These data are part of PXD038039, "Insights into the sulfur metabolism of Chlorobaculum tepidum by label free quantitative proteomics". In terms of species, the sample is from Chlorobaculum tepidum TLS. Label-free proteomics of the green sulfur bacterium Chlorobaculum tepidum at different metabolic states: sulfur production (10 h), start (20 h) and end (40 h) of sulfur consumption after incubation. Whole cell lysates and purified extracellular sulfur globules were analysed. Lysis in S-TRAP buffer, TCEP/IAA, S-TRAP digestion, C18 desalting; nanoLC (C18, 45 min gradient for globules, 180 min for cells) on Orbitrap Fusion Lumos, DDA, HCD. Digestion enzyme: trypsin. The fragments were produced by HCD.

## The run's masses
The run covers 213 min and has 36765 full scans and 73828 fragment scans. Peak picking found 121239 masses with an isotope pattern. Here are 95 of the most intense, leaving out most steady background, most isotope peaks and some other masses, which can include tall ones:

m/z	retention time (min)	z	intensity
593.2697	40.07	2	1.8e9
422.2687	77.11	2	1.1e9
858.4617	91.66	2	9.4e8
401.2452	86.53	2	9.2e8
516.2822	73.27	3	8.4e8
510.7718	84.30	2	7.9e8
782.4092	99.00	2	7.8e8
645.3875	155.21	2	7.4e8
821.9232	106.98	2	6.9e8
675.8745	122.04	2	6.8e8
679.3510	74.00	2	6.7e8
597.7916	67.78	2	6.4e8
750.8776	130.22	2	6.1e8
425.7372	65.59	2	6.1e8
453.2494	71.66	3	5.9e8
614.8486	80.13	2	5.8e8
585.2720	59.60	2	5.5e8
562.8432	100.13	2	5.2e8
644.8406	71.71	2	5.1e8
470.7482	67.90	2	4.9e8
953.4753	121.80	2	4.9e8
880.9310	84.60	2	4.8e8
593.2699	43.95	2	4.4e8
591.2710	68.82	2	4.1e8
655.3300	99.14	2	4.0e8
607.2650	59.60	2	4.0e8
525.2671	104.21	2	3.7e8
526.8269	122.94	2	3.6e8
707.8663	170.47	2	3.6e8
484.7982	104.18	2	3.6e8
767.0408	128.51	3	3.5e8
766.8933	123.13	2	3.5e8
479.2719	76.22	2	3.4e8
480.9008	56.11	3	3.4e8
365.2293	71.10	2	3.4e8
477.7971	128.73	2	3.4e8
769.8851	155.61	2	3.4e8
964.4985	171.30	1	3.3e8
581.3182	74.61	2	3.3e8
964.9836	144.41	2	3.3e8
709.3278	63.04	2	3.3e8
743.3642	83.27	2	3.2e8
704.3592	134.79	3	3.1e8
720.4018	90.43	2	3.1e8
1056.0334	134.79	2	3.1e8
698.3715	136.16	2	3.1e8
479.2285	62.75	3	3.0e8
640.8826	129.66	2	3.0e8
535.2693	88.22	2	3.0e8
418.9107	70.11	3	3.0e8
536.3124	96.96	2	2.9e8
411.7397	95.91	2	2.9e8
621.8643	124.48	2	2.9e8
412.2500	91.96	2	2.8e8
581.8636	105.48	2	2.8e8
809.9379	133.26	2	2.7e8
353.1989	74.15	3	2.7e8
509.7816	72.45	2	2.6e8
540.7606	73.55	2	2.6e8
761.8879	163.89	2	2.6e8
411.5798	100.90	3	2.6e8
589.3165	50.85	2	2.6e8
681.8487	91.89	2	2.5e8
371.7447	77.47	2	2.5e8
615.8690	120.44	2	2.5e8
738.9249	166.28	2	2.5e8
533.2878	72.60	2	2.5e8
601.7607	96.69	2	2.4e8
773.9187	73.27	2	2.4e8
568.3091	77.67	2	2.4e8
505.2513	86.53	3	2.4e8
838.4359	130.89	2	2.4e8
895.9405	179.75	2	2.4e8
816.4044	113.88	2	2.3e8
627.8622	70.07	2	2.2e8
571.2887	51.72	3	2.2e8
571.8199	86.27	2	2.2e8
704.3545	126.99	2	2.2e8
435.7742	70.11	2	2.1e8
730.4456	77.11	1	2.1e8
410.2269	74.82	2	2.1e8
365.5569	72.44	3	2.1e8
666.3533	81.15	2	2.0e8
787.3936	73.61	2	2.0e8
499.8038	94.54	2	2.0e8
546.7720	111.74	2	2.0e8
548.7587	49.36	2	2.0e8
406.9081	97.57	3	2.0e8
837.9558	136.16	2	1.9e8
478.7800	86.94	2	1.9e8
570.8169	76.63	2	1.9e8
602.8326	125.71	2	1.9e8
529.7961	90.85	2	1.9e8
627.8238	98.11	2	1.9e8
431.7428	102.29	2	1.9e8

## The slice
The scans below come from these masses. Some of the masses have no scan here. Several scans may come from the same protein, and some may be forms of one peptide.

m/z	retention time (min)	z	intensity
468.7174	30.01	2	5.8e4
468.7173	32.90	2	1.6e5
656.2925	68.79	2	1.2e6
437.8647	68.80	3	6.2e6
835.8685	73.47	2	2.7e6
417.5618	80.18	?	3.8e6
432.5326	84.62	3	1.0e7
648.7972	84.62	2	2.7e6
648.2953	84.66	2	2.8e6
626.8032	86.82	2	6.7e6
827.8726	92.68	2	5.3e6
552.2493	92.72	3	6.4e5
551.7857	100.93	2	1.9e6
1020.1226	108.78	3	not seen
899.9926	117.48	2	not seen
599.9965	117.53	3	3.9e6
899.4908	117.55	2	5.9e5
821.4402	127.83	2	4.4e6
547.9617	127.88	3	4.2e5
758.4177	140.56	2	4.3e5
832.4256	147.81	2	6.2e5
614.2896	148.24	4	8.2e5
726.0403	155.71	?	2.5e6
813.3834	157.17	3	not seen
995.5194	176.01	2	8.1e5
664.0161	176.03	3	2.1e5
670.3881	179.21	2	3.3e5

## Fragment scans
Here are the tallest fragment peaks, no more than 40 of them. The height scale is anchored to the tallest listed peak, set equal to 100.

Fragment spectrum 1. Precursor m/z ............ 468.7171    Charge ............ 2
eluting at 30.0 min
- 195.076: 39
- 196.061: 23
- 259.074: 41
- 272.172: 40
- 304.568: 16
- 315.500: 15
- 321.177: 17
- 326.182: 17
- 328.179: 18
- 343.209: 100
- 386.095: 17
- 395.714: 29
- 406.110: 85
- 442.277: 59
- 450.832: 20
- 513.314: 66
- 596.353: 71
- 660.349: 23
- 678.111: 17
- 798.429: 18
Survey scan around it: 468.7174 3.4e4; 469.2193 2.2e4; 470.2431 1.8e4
Peak annotations: 259.074 = b2-18, 272.172 = y2, 326.182 = y3-17, 343.209 = y3, 406.110 = b3-18, 442.277 = y4, 513.314 = y5, 596.353 = y6-64, 660.349 = y6
Peptide candidates: {"EM(ox)M(ox)AVAPR": "99%"}
Source protein: Uncharacterized protein (CT1429, Q8KCJ2)

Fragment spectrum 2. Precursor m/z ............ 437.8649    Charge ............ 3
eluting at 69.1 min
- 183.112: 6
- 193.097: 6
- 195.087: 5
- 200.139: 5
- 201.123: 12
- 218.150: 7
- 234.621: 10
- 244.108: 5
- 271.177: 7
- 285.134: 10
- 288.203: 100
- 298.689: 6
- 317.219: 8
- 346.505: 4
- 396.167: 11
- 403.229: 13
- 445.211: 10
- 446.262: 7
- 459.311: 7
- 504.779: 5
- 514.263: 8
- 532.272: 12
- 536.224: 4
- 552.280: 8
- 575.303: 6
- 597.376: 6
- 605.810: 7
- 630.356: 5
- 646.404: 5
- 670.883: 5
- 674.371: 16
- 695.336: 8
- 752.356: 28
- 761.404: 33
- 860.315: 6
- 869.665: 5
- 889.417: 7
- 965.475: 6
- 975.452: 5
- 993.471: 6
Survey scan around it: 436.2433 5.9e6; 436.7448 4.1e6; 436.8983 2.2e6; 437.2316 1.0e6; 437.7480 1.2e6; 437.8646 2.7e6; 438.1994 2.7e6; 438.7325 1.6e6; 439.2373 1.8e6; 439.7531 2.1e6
Peak annotations: 195.087 = internal HG, 271.177 = y2-17, 285.134 = internal FH, 288.203 = y2, 403.229 = y3, 445.211 = y7^2, 514.263 = y4-18, 532.272 = y4, 695.336 = y5, 752.356 = y6, 889.417 = y7
Peptide candidates: {"M(ox)QFHGYEDLR": "99%"}
Source protein: Glutamyl-tRNA(Gln) amidotransferase subunit A (gatA, Q8KFQ4)

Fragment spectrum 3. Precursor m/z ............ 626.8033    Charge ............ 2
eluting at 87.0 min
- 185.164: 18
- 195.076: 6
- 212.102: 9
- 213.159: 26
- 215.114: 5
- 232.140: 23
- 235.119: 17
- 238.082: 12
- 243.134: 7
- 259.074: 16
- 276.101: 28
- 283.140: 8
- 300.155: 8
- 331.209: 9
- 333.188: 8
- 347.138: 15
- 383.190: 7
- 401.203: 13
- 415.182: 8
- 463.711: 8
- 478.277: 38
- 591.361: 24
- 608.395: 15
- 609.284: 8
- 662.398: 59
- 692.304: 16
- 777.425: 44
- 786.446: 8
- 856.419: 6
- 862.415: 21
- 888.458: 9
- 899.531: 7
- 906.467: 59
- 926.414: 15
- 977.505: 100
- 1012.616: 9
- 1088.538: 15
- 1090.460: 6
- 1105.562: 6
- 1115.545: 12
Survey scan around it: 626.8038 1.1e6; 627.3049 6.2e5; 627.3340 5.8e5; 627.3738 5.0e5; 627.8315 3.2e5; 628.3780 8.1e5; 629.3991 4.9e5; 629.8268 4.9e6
Peak annotations: 212.102 = b2-64, 215.114 = y2-17, 232.140 = y2, 259.074 = b2-17, 276.101 = b2, 283.140 = b3-64, 300.155 = internal DAI, 331.209 = y3, 347.138 = b3, 478.277 = y4, 591.361 = y5, 662.398 = y6, 777.425 = y7, 888.458 = y8-18, 906.467 = y8, 977.505 = y9, 1088.538 = y10-17, 1105.562 = y10
Peptide candidates: {"M(ox)QAEDAIFVGR": "99%"}
Source protein: Glutamyl-tRNA(Gln) amidotransferase subunit A (gatA, Q8KFQ4)

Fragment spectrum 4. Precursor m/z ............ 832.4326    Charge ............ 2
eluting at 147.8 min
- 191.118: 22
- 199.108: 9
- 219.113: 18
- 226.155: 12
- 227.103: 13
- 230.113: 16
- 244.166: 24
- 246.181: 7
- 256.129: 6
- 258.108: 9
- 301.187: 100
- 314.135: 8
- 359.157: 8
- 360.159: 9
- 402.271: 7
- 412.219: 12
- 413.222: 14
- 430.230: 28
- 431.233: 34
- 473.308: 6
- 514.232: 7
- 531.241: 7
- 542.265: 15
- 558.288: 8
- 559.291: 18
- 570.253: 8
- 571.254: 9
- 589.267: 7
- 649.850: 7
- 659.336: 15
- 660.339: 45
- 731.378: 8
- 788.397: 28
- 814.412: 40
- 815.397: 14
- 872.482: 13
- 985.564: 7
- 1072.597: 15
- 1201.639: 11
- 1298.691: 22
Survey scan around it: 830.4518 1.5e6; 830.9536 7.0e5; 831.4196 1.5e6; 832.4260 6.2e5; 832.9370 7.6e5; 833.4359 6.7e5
Peak annotations: 191.118 = a2, 219.113 = b2, 246.181 = y2, 314.135 = internal PES, 402.271 = y4, 473.308 = y5, 649.850 = y13^2, 872.482 = y9, 985.564 = y10, 1072.597 = y11, 1201.639 = y12, 1298.691 = y13
Peptide candidates: {"AFFPESLNADVAGVVK": "90%"}
Source protein: Glutamyl-tRNA(Gln) amidotransferase subunit A (gatA, Q8KFQ4)

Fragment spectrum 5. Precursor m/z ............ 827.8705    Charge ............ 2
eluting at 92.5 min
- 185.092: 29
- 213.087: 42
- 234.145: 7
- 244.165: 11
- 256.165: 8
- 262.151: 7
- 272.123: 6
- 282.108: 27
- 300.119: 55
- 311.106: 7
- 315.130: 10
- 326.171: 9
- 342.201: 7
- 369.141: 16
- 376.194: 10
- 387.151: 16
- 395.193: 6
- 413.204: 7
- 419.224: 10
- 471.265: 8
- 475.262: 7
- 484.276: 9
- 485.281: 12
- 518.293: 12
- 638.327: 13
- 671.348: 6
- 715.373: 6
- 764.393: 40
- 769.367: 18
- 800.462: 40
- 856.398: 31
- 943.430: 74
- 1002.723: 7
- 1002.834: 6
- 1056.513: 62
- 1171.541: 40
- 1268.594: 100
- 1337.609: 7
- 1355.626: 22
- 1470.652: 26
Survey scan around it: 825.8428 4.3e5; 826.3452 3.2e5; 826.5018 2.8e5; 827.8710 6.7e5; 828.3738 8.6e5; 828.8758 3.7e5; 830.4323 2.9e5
Peak annotations: 185.092 = b2, 213.087 = internal PD, 262.151 = y2, 272.123 = a3, 282.108 = b3-18, 300.119 = b3, 326.171 = internal PDL, 369.141 = b4-18, 376.194 = y3, 387.151 = b4, 413.204 = internal SPDL, 475.262 = y4, 638.327 = y5, 769.367 = y6, 856.398 = y7, 943.430 = y8, 1056.513 = y9, 1171.541 = y10, 1268.594 = y11, 1337.609 = y12-18, 1355.626 = y12, 1470.652 = y13
Peptide candidates: {"SPDSPDLSSMYVNSR": "99%"}
Source protein: Glutamyl-tRNA(Gln) amidotransferase subunit A (gatA, Q8KFQ4)

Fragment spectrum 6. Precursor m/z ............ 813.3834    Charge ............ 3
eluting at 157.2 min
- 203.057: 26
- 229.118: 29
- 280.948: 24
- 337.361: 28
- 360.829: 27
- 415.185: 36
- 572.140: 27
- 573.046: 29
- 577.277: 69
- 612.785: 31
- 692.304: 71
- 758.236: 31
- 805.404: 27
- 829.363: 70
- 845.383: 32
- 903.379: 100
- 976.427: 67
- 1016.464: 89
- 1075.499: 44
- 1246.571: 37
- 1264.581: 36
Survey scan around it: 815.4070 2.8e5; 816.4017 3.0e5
Peak annotations: 229.118 = b2, 415.185 = y7^2, 577.277 = y5, 692.304 = y6, 805.404 = b14^2, 829.363 = y7, 903.379 = b8, 976.427 = y8, 1016.464 = b9, 1075.499 = y9, 1246.571 = b11-18, 1264.581 = b11
Peptide candidates: {"IDSSRDDNIFTVVFHDEAMAR": "90%"}
Source protein: Glutamyl-tRNA(Gln) amidotransferase subunit A (gatA, Q8KFQ4)

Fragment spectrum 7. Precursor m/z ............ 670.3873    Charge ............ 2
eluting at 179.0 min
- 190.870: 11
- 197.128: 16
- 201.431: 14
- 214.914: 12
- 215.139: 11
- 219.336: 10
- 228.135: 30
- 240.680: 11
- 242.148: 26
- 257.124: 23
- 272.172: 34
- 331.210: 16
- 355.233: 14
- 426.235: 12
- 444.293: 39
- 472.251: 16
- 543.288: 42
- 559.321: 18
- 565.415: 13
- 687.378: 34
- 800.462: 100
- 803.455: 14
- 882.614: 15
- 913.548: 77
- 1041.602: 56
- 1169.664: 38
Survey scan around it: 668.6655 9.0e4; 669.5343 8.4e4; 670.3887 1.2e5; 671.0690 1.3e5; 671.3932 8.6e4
Peak annotations: nothing assigned
Peptide candidates: none found

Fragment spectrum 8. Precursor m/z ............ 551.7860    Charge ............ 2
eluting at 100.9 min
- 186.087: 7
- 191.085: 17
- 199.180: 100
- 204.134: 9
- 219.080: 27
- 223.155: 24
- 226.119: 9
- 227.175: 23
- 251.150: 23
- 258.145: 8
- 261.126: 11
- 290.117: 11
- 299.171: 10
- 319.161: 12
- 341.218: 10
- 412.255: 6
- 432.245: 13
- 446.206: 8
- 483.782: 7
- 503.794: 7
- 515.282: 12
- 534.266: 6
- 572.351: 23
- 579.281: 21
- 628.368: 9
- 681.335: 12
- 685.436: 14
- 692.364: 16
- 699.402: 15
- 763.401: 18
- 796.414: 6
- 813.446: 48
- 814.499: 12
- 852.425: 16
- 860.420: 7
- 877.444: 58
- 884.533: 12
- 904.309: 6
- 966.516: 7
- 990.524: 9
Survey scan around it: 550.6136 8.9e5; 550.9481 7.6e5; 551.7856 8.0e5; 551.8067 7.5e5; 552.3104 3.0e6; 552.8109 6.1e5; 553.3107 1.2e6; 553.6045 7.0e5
Peak annotations: 223.155 = a2, 251.150 = b2, 258.145 = y2-17, 534.266 = b5, 681.335 = b6, 852.425 = y7
Peptide candidates: {"HLGPEFFQK": "90%"}
Source protein: AB hydrolase-1 domain-containing protein (CT1178.1, Q4W546)
Probably co-isolated: LINAIM(ox)LDGK, 2+, precursor 552.31. Ions: 204.134 = y2, 227.175 = b2, 319.161 = y3, 341.218 = b3, 412.255 = b4, 432.245 = y4, 579.281 = y5, 692.364 = y6, 763.401 = y7, 877.444 = y8, 990.524 = y9

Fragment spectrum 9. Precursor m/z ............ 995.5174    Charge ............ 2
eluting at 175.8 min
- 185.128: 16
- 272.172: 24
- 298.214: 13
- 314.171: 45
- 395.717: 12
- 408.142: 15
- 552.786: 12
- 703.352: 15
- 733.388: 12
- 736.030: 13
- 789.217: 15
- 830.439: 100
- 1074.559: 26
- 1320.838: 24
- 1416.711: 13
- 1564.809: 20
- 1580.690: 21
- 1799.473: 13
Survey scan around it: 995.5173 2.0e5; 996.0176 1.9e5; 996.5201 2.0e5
Peak annotations: 314.171 = b3, 733.388 = y7, 830.439 = y8, 1074.559 = y10, 1416.711 = y14
Peptide candidates: {"VDVIFGPTSPFPPFGIGDK": "90%"}
Source protein: Glutamyl-tRNA(Gln) amidotransferase subunit A (gatA, Q8KFQ4)

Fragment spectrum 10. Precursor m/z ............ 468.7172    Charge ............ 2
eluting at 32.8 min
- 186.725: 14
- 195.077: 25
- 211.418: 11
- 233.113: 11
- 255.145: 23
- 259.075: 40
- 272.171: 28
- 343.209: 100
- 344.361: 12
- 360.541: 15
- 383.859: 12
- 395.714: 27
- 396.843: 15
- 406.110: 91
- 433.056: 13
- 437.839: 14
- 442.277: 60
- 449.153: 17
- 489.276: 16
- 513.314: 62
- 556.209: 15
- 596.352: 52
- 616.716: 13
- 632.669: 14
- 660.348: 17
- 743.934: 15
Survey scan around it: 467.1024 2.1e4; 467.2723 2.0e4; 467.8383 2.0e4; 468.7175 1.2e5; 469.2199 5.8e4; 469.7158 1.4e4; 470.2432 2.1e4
The same precursor as scan 1, but 3 min later. The peaks in common include that scan's y2, y3, y4, y5 and y6.
Peak annotations: 255.145 = y2-17, 259.075 = b2-18, 272.171 = y2, 343.209 = y3, 406.110 = b3-18, 442.277 = y4, 513.314 = y5, 596.352 = y6-64, 660.348 = y6
Peptide candidates: {"EM(ox)M(ox)AVAPR": "99%"}
Source protein: Uncharacterized protein (CT1429, Q8KCJ2)

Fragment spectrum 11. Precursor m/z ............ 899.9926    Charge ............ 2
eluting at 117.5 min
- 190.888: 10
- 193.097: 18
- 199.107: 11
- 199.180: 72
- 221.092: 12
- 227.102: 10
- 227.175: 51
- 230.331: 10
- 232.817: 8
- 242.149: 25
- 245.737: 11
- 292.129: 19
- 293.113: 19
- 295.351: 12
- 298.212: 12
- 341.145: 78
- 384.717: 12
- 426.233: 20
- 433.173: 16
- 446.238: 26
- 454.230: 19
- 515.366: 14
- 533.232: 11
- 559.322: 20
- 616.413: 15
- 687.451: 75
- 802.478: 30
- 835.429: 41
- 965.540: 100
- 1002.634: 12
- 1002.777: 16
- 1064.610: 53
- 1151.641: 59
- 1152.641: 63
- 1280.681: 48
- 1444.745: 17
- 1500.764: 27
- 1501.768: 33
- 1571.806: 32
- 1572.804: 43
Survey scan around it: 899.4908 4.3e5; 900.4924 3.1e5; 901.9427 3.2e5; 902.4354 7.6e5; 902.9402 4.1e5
Peak annotations: 193.097 = internal GY-28, 199.180 = a2, 221.092 = internal GY, 227.175 = b2, 242.149 = internal LAG, 292.129 = internal AGY, 293.113 = internal YE, 298.212 = b3, 515.366 = y4, 616.413 = y5, 687.451 = y6, 802.478 = y7, 965.540 = y8, 1064.610 = y9, 1151.641 = y10, 1152.641 = y10 iso1, 1280.681 = y11, 1500.764 = y13, 1501.768 = y13 iso1, 1571.806 = y14, 1572.804 = y14 iso1
Peptide candidates: {"ILAGYESVYDATVIKR selected as M+1": "99%"}
Source protein: Glutamyl-tRNA(Gln) amidotransferase subunit A (gatA, Q8KFQ4)

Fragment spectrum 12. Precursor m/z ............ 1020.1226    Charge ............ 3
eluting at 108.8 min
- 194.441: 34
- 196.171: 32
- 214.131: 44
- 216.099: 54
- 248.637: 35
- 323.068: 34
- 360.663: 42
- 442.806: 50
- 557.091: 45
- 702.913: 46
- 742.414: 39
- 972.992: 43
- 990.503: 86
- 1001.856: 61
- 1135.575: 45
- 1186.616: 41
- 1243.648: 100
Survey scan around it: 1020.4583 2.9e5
Peak annotations: 216.099 = b2, 990.503 = y8, 1186.616 = y10, 1243.648 = y11
Peptide candidates: {"TNMDEFAM(ox)GSSNENSAIGPVPNPYDKTR": "40%", "TNM(ox)DEFAMGSSNENSAIGPVPNPYDKTR": "20%"}
Source protein: Glutamyl-tRNA(Gln) amidotransferase subunit A (gatA, Q8KFQ4), if the peptide is right

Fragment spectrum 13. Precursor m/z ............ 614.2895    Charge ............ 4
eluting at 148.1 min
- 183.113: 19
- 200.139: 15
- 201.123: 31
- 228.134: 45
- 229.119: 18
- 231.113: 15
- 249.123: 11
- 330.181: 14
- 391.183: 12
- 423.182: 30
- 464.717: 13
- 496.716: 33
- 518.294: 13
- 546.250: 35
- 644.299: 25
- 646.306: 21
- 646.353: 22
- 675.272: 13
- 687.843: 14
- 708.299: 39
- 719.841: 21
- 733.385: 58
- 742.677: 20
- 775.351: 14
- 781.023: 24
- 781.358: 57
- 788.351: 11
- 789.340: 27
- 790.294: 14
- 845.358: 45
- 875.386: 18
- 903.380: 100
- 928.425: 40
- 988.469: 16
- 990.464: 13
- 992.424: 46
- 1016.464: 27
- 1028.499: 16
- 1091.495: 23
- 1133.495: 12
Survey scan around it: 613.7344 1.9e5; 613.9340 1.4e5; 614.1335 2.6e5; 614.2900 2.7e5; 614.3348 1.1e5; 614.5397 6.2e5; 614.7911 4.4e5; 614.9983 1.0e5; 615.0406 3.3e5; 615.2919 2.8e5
Relative to scan 6, this peptide measures about 16.00 Da heavier. Shared peaks include scan 6's b2, b8 and b9. Shifted by that mass, divided by the ion's charge: that scan's y6 to 708.299, y7 to 845.358, y7^2 to 423.182, y8 to 992.424, y9 to 1091.495.
Peak annotations: 200.139 = internal NI-28, 201.123 = a2, 228.134 = internal NI, 229.119 = b2, 231.113 = internal FT-18, 249.123 = internal FT, 391.183 = y7-64^2, 423.182 = y7^2, 464.717 = y8-64^2, 496.716 = y8^2, 546.250 = y9^2, 644.299 = y6-64, 646.306 = y11^2, 687.843 = y12-64^2, 708.299 = y6, 719.841 = y12^2, 742.677 = y19^3, 781.023 = y20^3, 781.358 = y7-64, 789.340 = b7, 845.358 = y7, 875.386 = a8, 903.380 = b8, 928.425 = y8-64, 988.469 = a9, 992.424 = y8, 1016.464 = b9, 1091.495 = y9
Peptide candidates: {"IDSSRDDNIFTVVFHDEAM(ox)AR": "99%"}
Source protein: Glutamyl-tRNA(Gln) amidotransferase subunit A (gatA, Q8KFQ4)

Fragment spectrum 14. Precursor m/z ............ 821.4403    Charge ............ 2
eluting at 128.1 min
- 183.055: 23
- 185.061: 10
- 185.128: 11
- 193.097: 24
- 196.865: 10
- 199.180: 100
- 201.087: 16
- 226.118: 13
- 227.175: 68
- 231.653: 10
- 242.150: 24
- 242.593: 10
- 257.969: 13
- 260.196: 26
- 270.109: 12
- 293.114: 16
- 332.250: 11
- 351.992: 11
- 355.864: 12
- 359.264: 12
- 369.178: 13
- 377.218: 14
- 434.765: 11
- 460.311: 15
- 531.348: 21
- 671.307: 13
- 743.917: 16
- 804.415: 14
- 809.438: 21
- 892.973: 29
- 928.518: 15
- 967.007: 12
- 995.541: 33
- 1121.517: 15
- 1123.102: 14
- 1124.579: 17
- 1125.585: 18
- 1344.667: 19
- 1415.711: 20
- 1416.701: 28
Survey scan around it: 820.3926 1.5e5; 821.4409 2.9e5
Peak annotations: 185.128 = internal LA, 199.180 = a2, 227.175 = b2, 242.150 = internal LAG, 260.196 = y2, 293.114 = internal YE, 359.264 = y3, 460.311 = y4, 531.348 = y5, 809.438 = y7, 995.541 = y9, 1124.579 = y10, 1125.585 = y10 iso1, 1344.667 = y12, 1415.711 = y13
Peptide candidates: {"ILAGYESVYDATVIK": "99%"}
Source protein: Glutamyl-tRNA(Gln) amidotransferase subunit A (gatA, Q8KFQ4)

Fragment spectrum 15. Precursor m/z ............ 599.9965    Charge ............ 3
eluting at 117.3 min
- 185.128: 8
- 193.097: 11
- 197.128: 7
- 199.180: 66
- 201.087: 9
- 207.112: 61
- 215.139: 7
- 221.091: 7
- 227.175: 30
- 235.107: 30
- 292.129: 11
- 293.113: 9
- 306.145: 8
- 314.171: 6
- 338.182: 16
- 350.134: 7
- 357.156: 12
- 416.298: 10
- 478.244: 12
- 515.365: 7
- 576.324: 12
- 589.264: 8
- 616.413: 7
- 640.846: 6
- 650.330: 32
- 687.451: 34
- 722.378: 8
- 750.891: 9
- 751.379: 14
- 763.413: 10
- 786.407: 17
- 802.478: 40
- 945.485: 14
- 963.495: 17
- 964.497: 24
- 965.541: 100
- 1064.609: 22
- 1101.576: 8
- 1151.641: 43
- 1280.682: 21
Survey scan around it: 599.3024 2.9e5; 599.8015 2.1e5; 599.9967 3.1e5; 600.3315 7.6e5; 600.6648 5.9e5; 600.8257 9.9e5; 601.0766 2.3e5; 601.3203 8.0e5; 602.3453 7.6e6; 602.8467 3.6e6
Compared with scan 14, this peptide measures about 156.10 Da heavier. The peaks in common include scan 14's b2. Shifted by that mass: that scan's y2 to 416.298 (y3 here), y3 to 515.365 (y4 here), y4 to 616.413 (y5 here), y5 to 687.451 (y6 here), y7 to 965.541 (y8 here).
Peak annotations: 185.128 = internal LA, 193.097 = internal GY-28, 199.180 = a2, 221.091 = internal GY, 227.175 = b2, 292.129 = internal AGY, 293.113 = internal YE, 350.134 = internal GYE, 416.298 = y3, 515.365 = y4, 576.324 = y10^2, 616.413 = y5, 640.846 = y11^2, 687.451 = y6, 722.378 = y12^2, 750.891 = y13^2, 786.407 = y14^2, 802.478 = y7, 965.541 = y8, 1064.609 = y9, 1151.641 = y10, 1280.682 = y11
Peptide candidates: {"ILAGYESVYDATVIKR": "99%"}
Source protein: Glutamyl-tRNA(Gln) amidotransferase subunit A (gatA, Q8KFQ4)

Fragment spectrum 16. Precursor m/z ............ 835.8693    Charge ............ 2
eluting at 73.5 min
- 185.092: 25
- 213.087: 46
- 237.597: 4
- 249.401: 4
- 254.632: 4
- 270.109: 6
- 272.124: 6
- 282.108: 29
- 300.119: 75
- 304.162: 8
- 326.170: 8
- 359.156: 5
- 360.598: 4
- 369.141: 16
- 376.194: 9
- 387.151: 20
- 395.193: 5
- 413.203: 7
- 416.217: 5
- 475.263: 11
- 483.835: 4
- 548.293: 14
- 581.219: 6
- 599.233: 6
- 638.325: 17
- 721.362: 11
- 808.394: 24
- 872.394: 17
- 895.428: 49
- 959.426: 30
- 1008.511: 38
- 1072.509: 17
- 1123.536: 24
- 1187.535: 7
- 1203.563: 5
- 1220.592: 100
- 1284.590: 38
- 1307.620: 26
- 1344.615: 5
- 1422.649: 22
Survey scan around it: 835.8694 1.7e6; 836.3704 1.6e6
Compared with scan 5, the neutral mass is about 16.00 Da heavier. The peaks in common include scan 5's b2, b3, b4, y3, y4 and y5. Shifted by that mass: that scan's y7 to 872.394, y8 to 959.426, y9 to 1072.509, y10 to 1187.535, y11 to 1284.590.
Peak annotations: 185.092 = b2, 213.087 = internal PD, 272.124 = a3, 282.108 = b3-18, 300.119 = b3, 326.170 = internal PDL, 359.156 = a4, 369.141 = b4-18, 376.194 = y3, 387.151 = b4, 413.203 = internal SPDL, 475.263 = y4, 581.219 = b6-18, 599.233 = b6, 638.325 = y5, 721.362 = y6-64, 808.394 = y7-64, 872.394 = y7, 895.428 = y8-64, 959.426 = y8, 1008.511 = y9-64, 1072.509 = y9, 1123.536 = y10-64, 1187.535 = y10, 1220.592 = y11-64, 1284.590 = y11, 1307.620 = y12-64, 1422.649 = y13-64
Peptide candidates: {"SPDSPDLSSM(ox)YVNSR": "99%"}
Source protein: Glutamyl-tRNA(Gln) amidotransferase subunit A (gatA, Q8KFQ4)

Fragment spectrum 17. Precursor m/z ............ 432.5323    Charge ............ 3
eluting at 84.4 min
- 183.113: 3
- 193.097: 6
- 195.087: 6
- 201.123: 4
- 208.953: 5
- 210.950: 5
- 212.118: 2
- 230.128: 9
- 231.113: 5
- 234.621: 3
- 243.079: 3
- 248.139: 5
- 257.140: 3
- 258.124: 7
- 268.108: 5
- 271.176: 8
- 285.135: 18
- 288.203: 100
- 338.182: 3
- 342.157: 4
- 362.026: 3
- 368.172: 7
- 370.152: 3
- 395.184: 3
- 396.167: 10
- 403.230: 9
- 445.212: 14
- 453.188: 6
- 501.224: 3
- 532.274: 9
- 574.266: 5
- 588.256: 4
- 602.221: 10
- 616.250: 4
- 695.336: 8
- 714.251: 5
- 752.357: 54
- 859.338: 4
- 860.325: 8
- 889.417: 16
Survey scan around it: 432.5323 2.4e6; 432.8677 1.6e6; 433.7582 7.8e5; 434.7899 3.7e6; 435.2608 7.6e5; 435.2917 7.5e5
Relative to scan 2, the neutral mass is about 16.00 Da lighter. Recurring here: scan 2's y2, y3, y4, y5, y6, y7 and y7^2.
Peak annotations: 195.087 = internal HG, 243.079 = b2-17, 257.140 = internal FH-28, 258.124 = y4-17^2, 271.176 = y2-17, 285.135 = internal FH, 288.203 = y2, 342.157 = internal FHG, 368.172 = y6-17^2, 403.230 = y3, 445.212 = y7^2, 532.274 = y4, 574.266 = y9-17^2, 695.336 = y5, 752.357 = y6, 889.417 = y7
Peptide candidates: {"MQFHGYEDLR": "99%"}
Source protein: Glutamyl-tRNA(Gln) amidotransferase subunit A (gatA, Q8KFQ4)

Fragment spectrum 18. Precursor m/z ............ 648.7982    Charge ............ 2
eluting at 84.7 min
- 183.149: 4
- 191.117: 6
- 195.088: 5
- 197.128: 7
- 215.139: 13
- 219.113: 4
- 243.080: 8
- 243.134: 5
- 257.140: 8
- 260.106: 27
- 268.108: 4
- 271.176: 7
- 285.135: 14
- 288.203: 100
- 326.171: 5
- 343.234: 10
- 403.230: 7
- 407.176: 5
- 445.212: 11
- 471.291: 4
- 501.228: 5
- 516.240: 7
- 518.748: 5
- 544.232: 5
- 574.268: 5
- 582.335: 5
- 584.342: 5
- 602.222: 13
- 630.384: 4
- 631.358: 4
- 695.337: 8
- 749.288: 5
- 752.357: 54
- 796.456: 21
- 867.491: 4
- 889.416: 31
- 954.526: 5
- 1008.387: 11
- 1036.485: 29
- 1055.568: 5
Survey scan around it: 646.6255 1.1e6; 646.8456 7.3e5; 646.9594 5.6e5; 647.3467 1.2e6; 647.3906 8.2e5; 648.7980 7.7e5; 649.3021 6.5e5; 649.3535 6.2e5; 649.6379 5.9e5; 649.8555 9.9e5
Peak annotations: 195.088 = internal HG, 243.080 = b2-17, 257.140 = internal FH-28, 260.106 = b2, 271.176 = y2-17, 285.135 = internal FH, 288.203 = y2, 403.230 = y3, 407.176 = b3, 445.212 = y7^2, 516.240 = a4, 518.748 = y8^2, 544.232 = b4, 574.268 = y9-17^2, 695.337 = y5, 752.357 = y6, 889.416 = y7, 1008.387 = b8, 1036.485 = y8
Peptide candidates: {"MQFHGYEDLR selected as M+1": "99%"}
Source protein: Glutamyl-tRNA(Gln) amidotransferase subunit A (gatA, Q8KFQ4)

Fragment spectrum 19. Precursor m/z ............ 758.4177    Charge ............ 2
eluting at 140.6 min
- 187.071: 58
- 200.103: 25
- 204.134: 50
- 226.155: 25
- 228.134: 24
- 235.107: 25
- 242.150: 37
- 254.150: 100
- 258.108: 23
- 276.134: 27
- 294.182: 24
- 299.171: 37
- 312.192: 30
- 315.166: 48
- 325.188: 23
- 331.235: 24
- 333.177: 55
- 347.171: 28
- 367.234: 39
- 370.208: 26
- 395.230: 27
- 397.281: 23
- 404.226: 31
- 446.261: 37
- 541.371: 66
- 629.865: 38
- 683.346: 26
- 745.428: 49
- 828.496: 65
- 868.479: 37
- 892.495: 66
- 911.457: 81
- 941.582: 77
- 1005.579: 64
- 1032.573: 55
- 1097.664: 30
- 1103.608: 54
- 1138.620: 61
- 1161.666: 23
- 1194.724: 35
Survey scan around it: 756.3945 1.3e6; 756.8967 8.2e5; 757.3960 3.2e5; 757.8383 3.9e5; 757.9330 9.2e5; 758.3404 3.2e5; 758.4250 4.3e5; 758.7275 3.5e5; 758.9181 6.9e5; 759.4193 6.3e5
Peak annotations: 187.071 = b2, 254.150 = internal PGV, 258.108 = b3, 325.188 = internal APGV, 331.235 = y3, 367.234 = internal PGVL, 541.371 = y5, 629.865 = y12^2, 745.428 = y7, 828.496 = y8-64, 892.495 = y8, 911.457 = b10-64, 941.582 = y9-64, 1005.579 = y9, 1097.664 = y11-64, 1161.666 = y11, 1194.724 = y12-64
Peptide candidates: {"GEAPGVLFGM(ox)PIAIK": "99%"}
Source protein: Glutamyl-tRNA(Gln) amidotransferase subunit A (gatA, Q8KFQ4)
Probably co-isolated: LGIQAFQPTLIEGK, 2+, precursor 757.93. Ions: 204.134 = y2, 333.177 = y3, 446.261 = y4, 1032.573 = y9, 1103.608 = y10

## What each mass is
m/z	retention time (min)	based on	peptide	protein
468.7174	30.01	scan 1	EM(ox)M(ox)AVAPR	Uncharacterized protein (Q8KCJ2)
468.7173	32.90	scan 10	EM(ox)M(ox)AVAPR	Uncharacterized protein (Q8KCJ2)
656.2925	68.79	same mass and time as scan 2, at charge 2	M(ox)QFHGYEDLR	gatA
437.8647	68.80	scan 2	M(ox)QFHGYEDLR	gatA
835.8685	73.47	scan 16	SPDSPDLSSM(ox)YVNSR	gatA
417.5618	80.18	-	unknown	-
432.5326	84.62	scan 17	MQFHGYEDLR	gatA
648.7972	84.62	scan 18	MQFHGYEDLR selected as M+1	gatA
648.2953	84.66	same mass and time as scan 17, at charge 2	MQFHGYEDLR	gatA
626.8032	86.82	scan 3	M(ox)QAEDAIFVGR	gatA
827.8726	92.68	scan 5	SPDSPDLSSMYVNSR	gatA
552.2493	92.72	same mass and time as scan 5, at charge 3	SPDSPDLSSMYVNSR	gatA
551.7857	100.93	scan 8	HLGPEFFQK	AB hydrolase-1 domain-containing protein (Q4W546)
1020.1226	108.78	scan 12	TNMDEFAM(ox)GSSNENSAIGPVPNPYDKTR (only a guess)	gatA, if the peptide is right
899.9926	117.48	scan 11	ILAGYESVYDATVIKR selected as M+1	gatA
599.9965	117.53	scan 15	ILAGYESVYDATVIKR	gatA
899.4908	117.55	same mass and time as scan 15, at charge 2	ILAGYESVYDATVIKR	gatA
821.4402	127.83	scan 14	ILAGYESVYDATVIK	gatA
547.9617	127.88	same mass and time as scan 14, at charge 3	ILAGYESVYDATVIK	gatA
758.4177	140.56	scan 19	GEAPGVLFGM(ox)PIAIK	gatA
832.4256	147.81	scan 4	AFFPESLNADVAGVVK	gatA
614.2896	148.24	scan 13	IDSSRDDNIFTVVFHDEAM(ox)AR	gatA
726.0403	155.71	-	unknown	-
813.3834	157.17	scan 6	IDSSRDDNIFTVVFHDEAMAR	gatA
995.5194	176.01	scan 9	VDVIFGPTSPFPPFGIGDK	gatA
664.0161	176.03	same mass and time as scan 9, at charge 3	VDVIFGPTSPFPPFGIGDK	gatA
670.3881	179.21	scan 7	unknown	-

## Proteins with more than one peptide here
- Scans 2, 3, 4, 5, 6, 9, 11, 13, 14, 15, 16, 17, 18 and 19: 9 peptides of Glutamyl-tRNA(Gln) amidotransferase subunit A (gatA, Q8KFQ4). These scans cover residues 1-10, 31-51, 62-76, 92-118, 264-279, 331-345 and 394-412 of its 481 residues. Scan 12 may belong here too.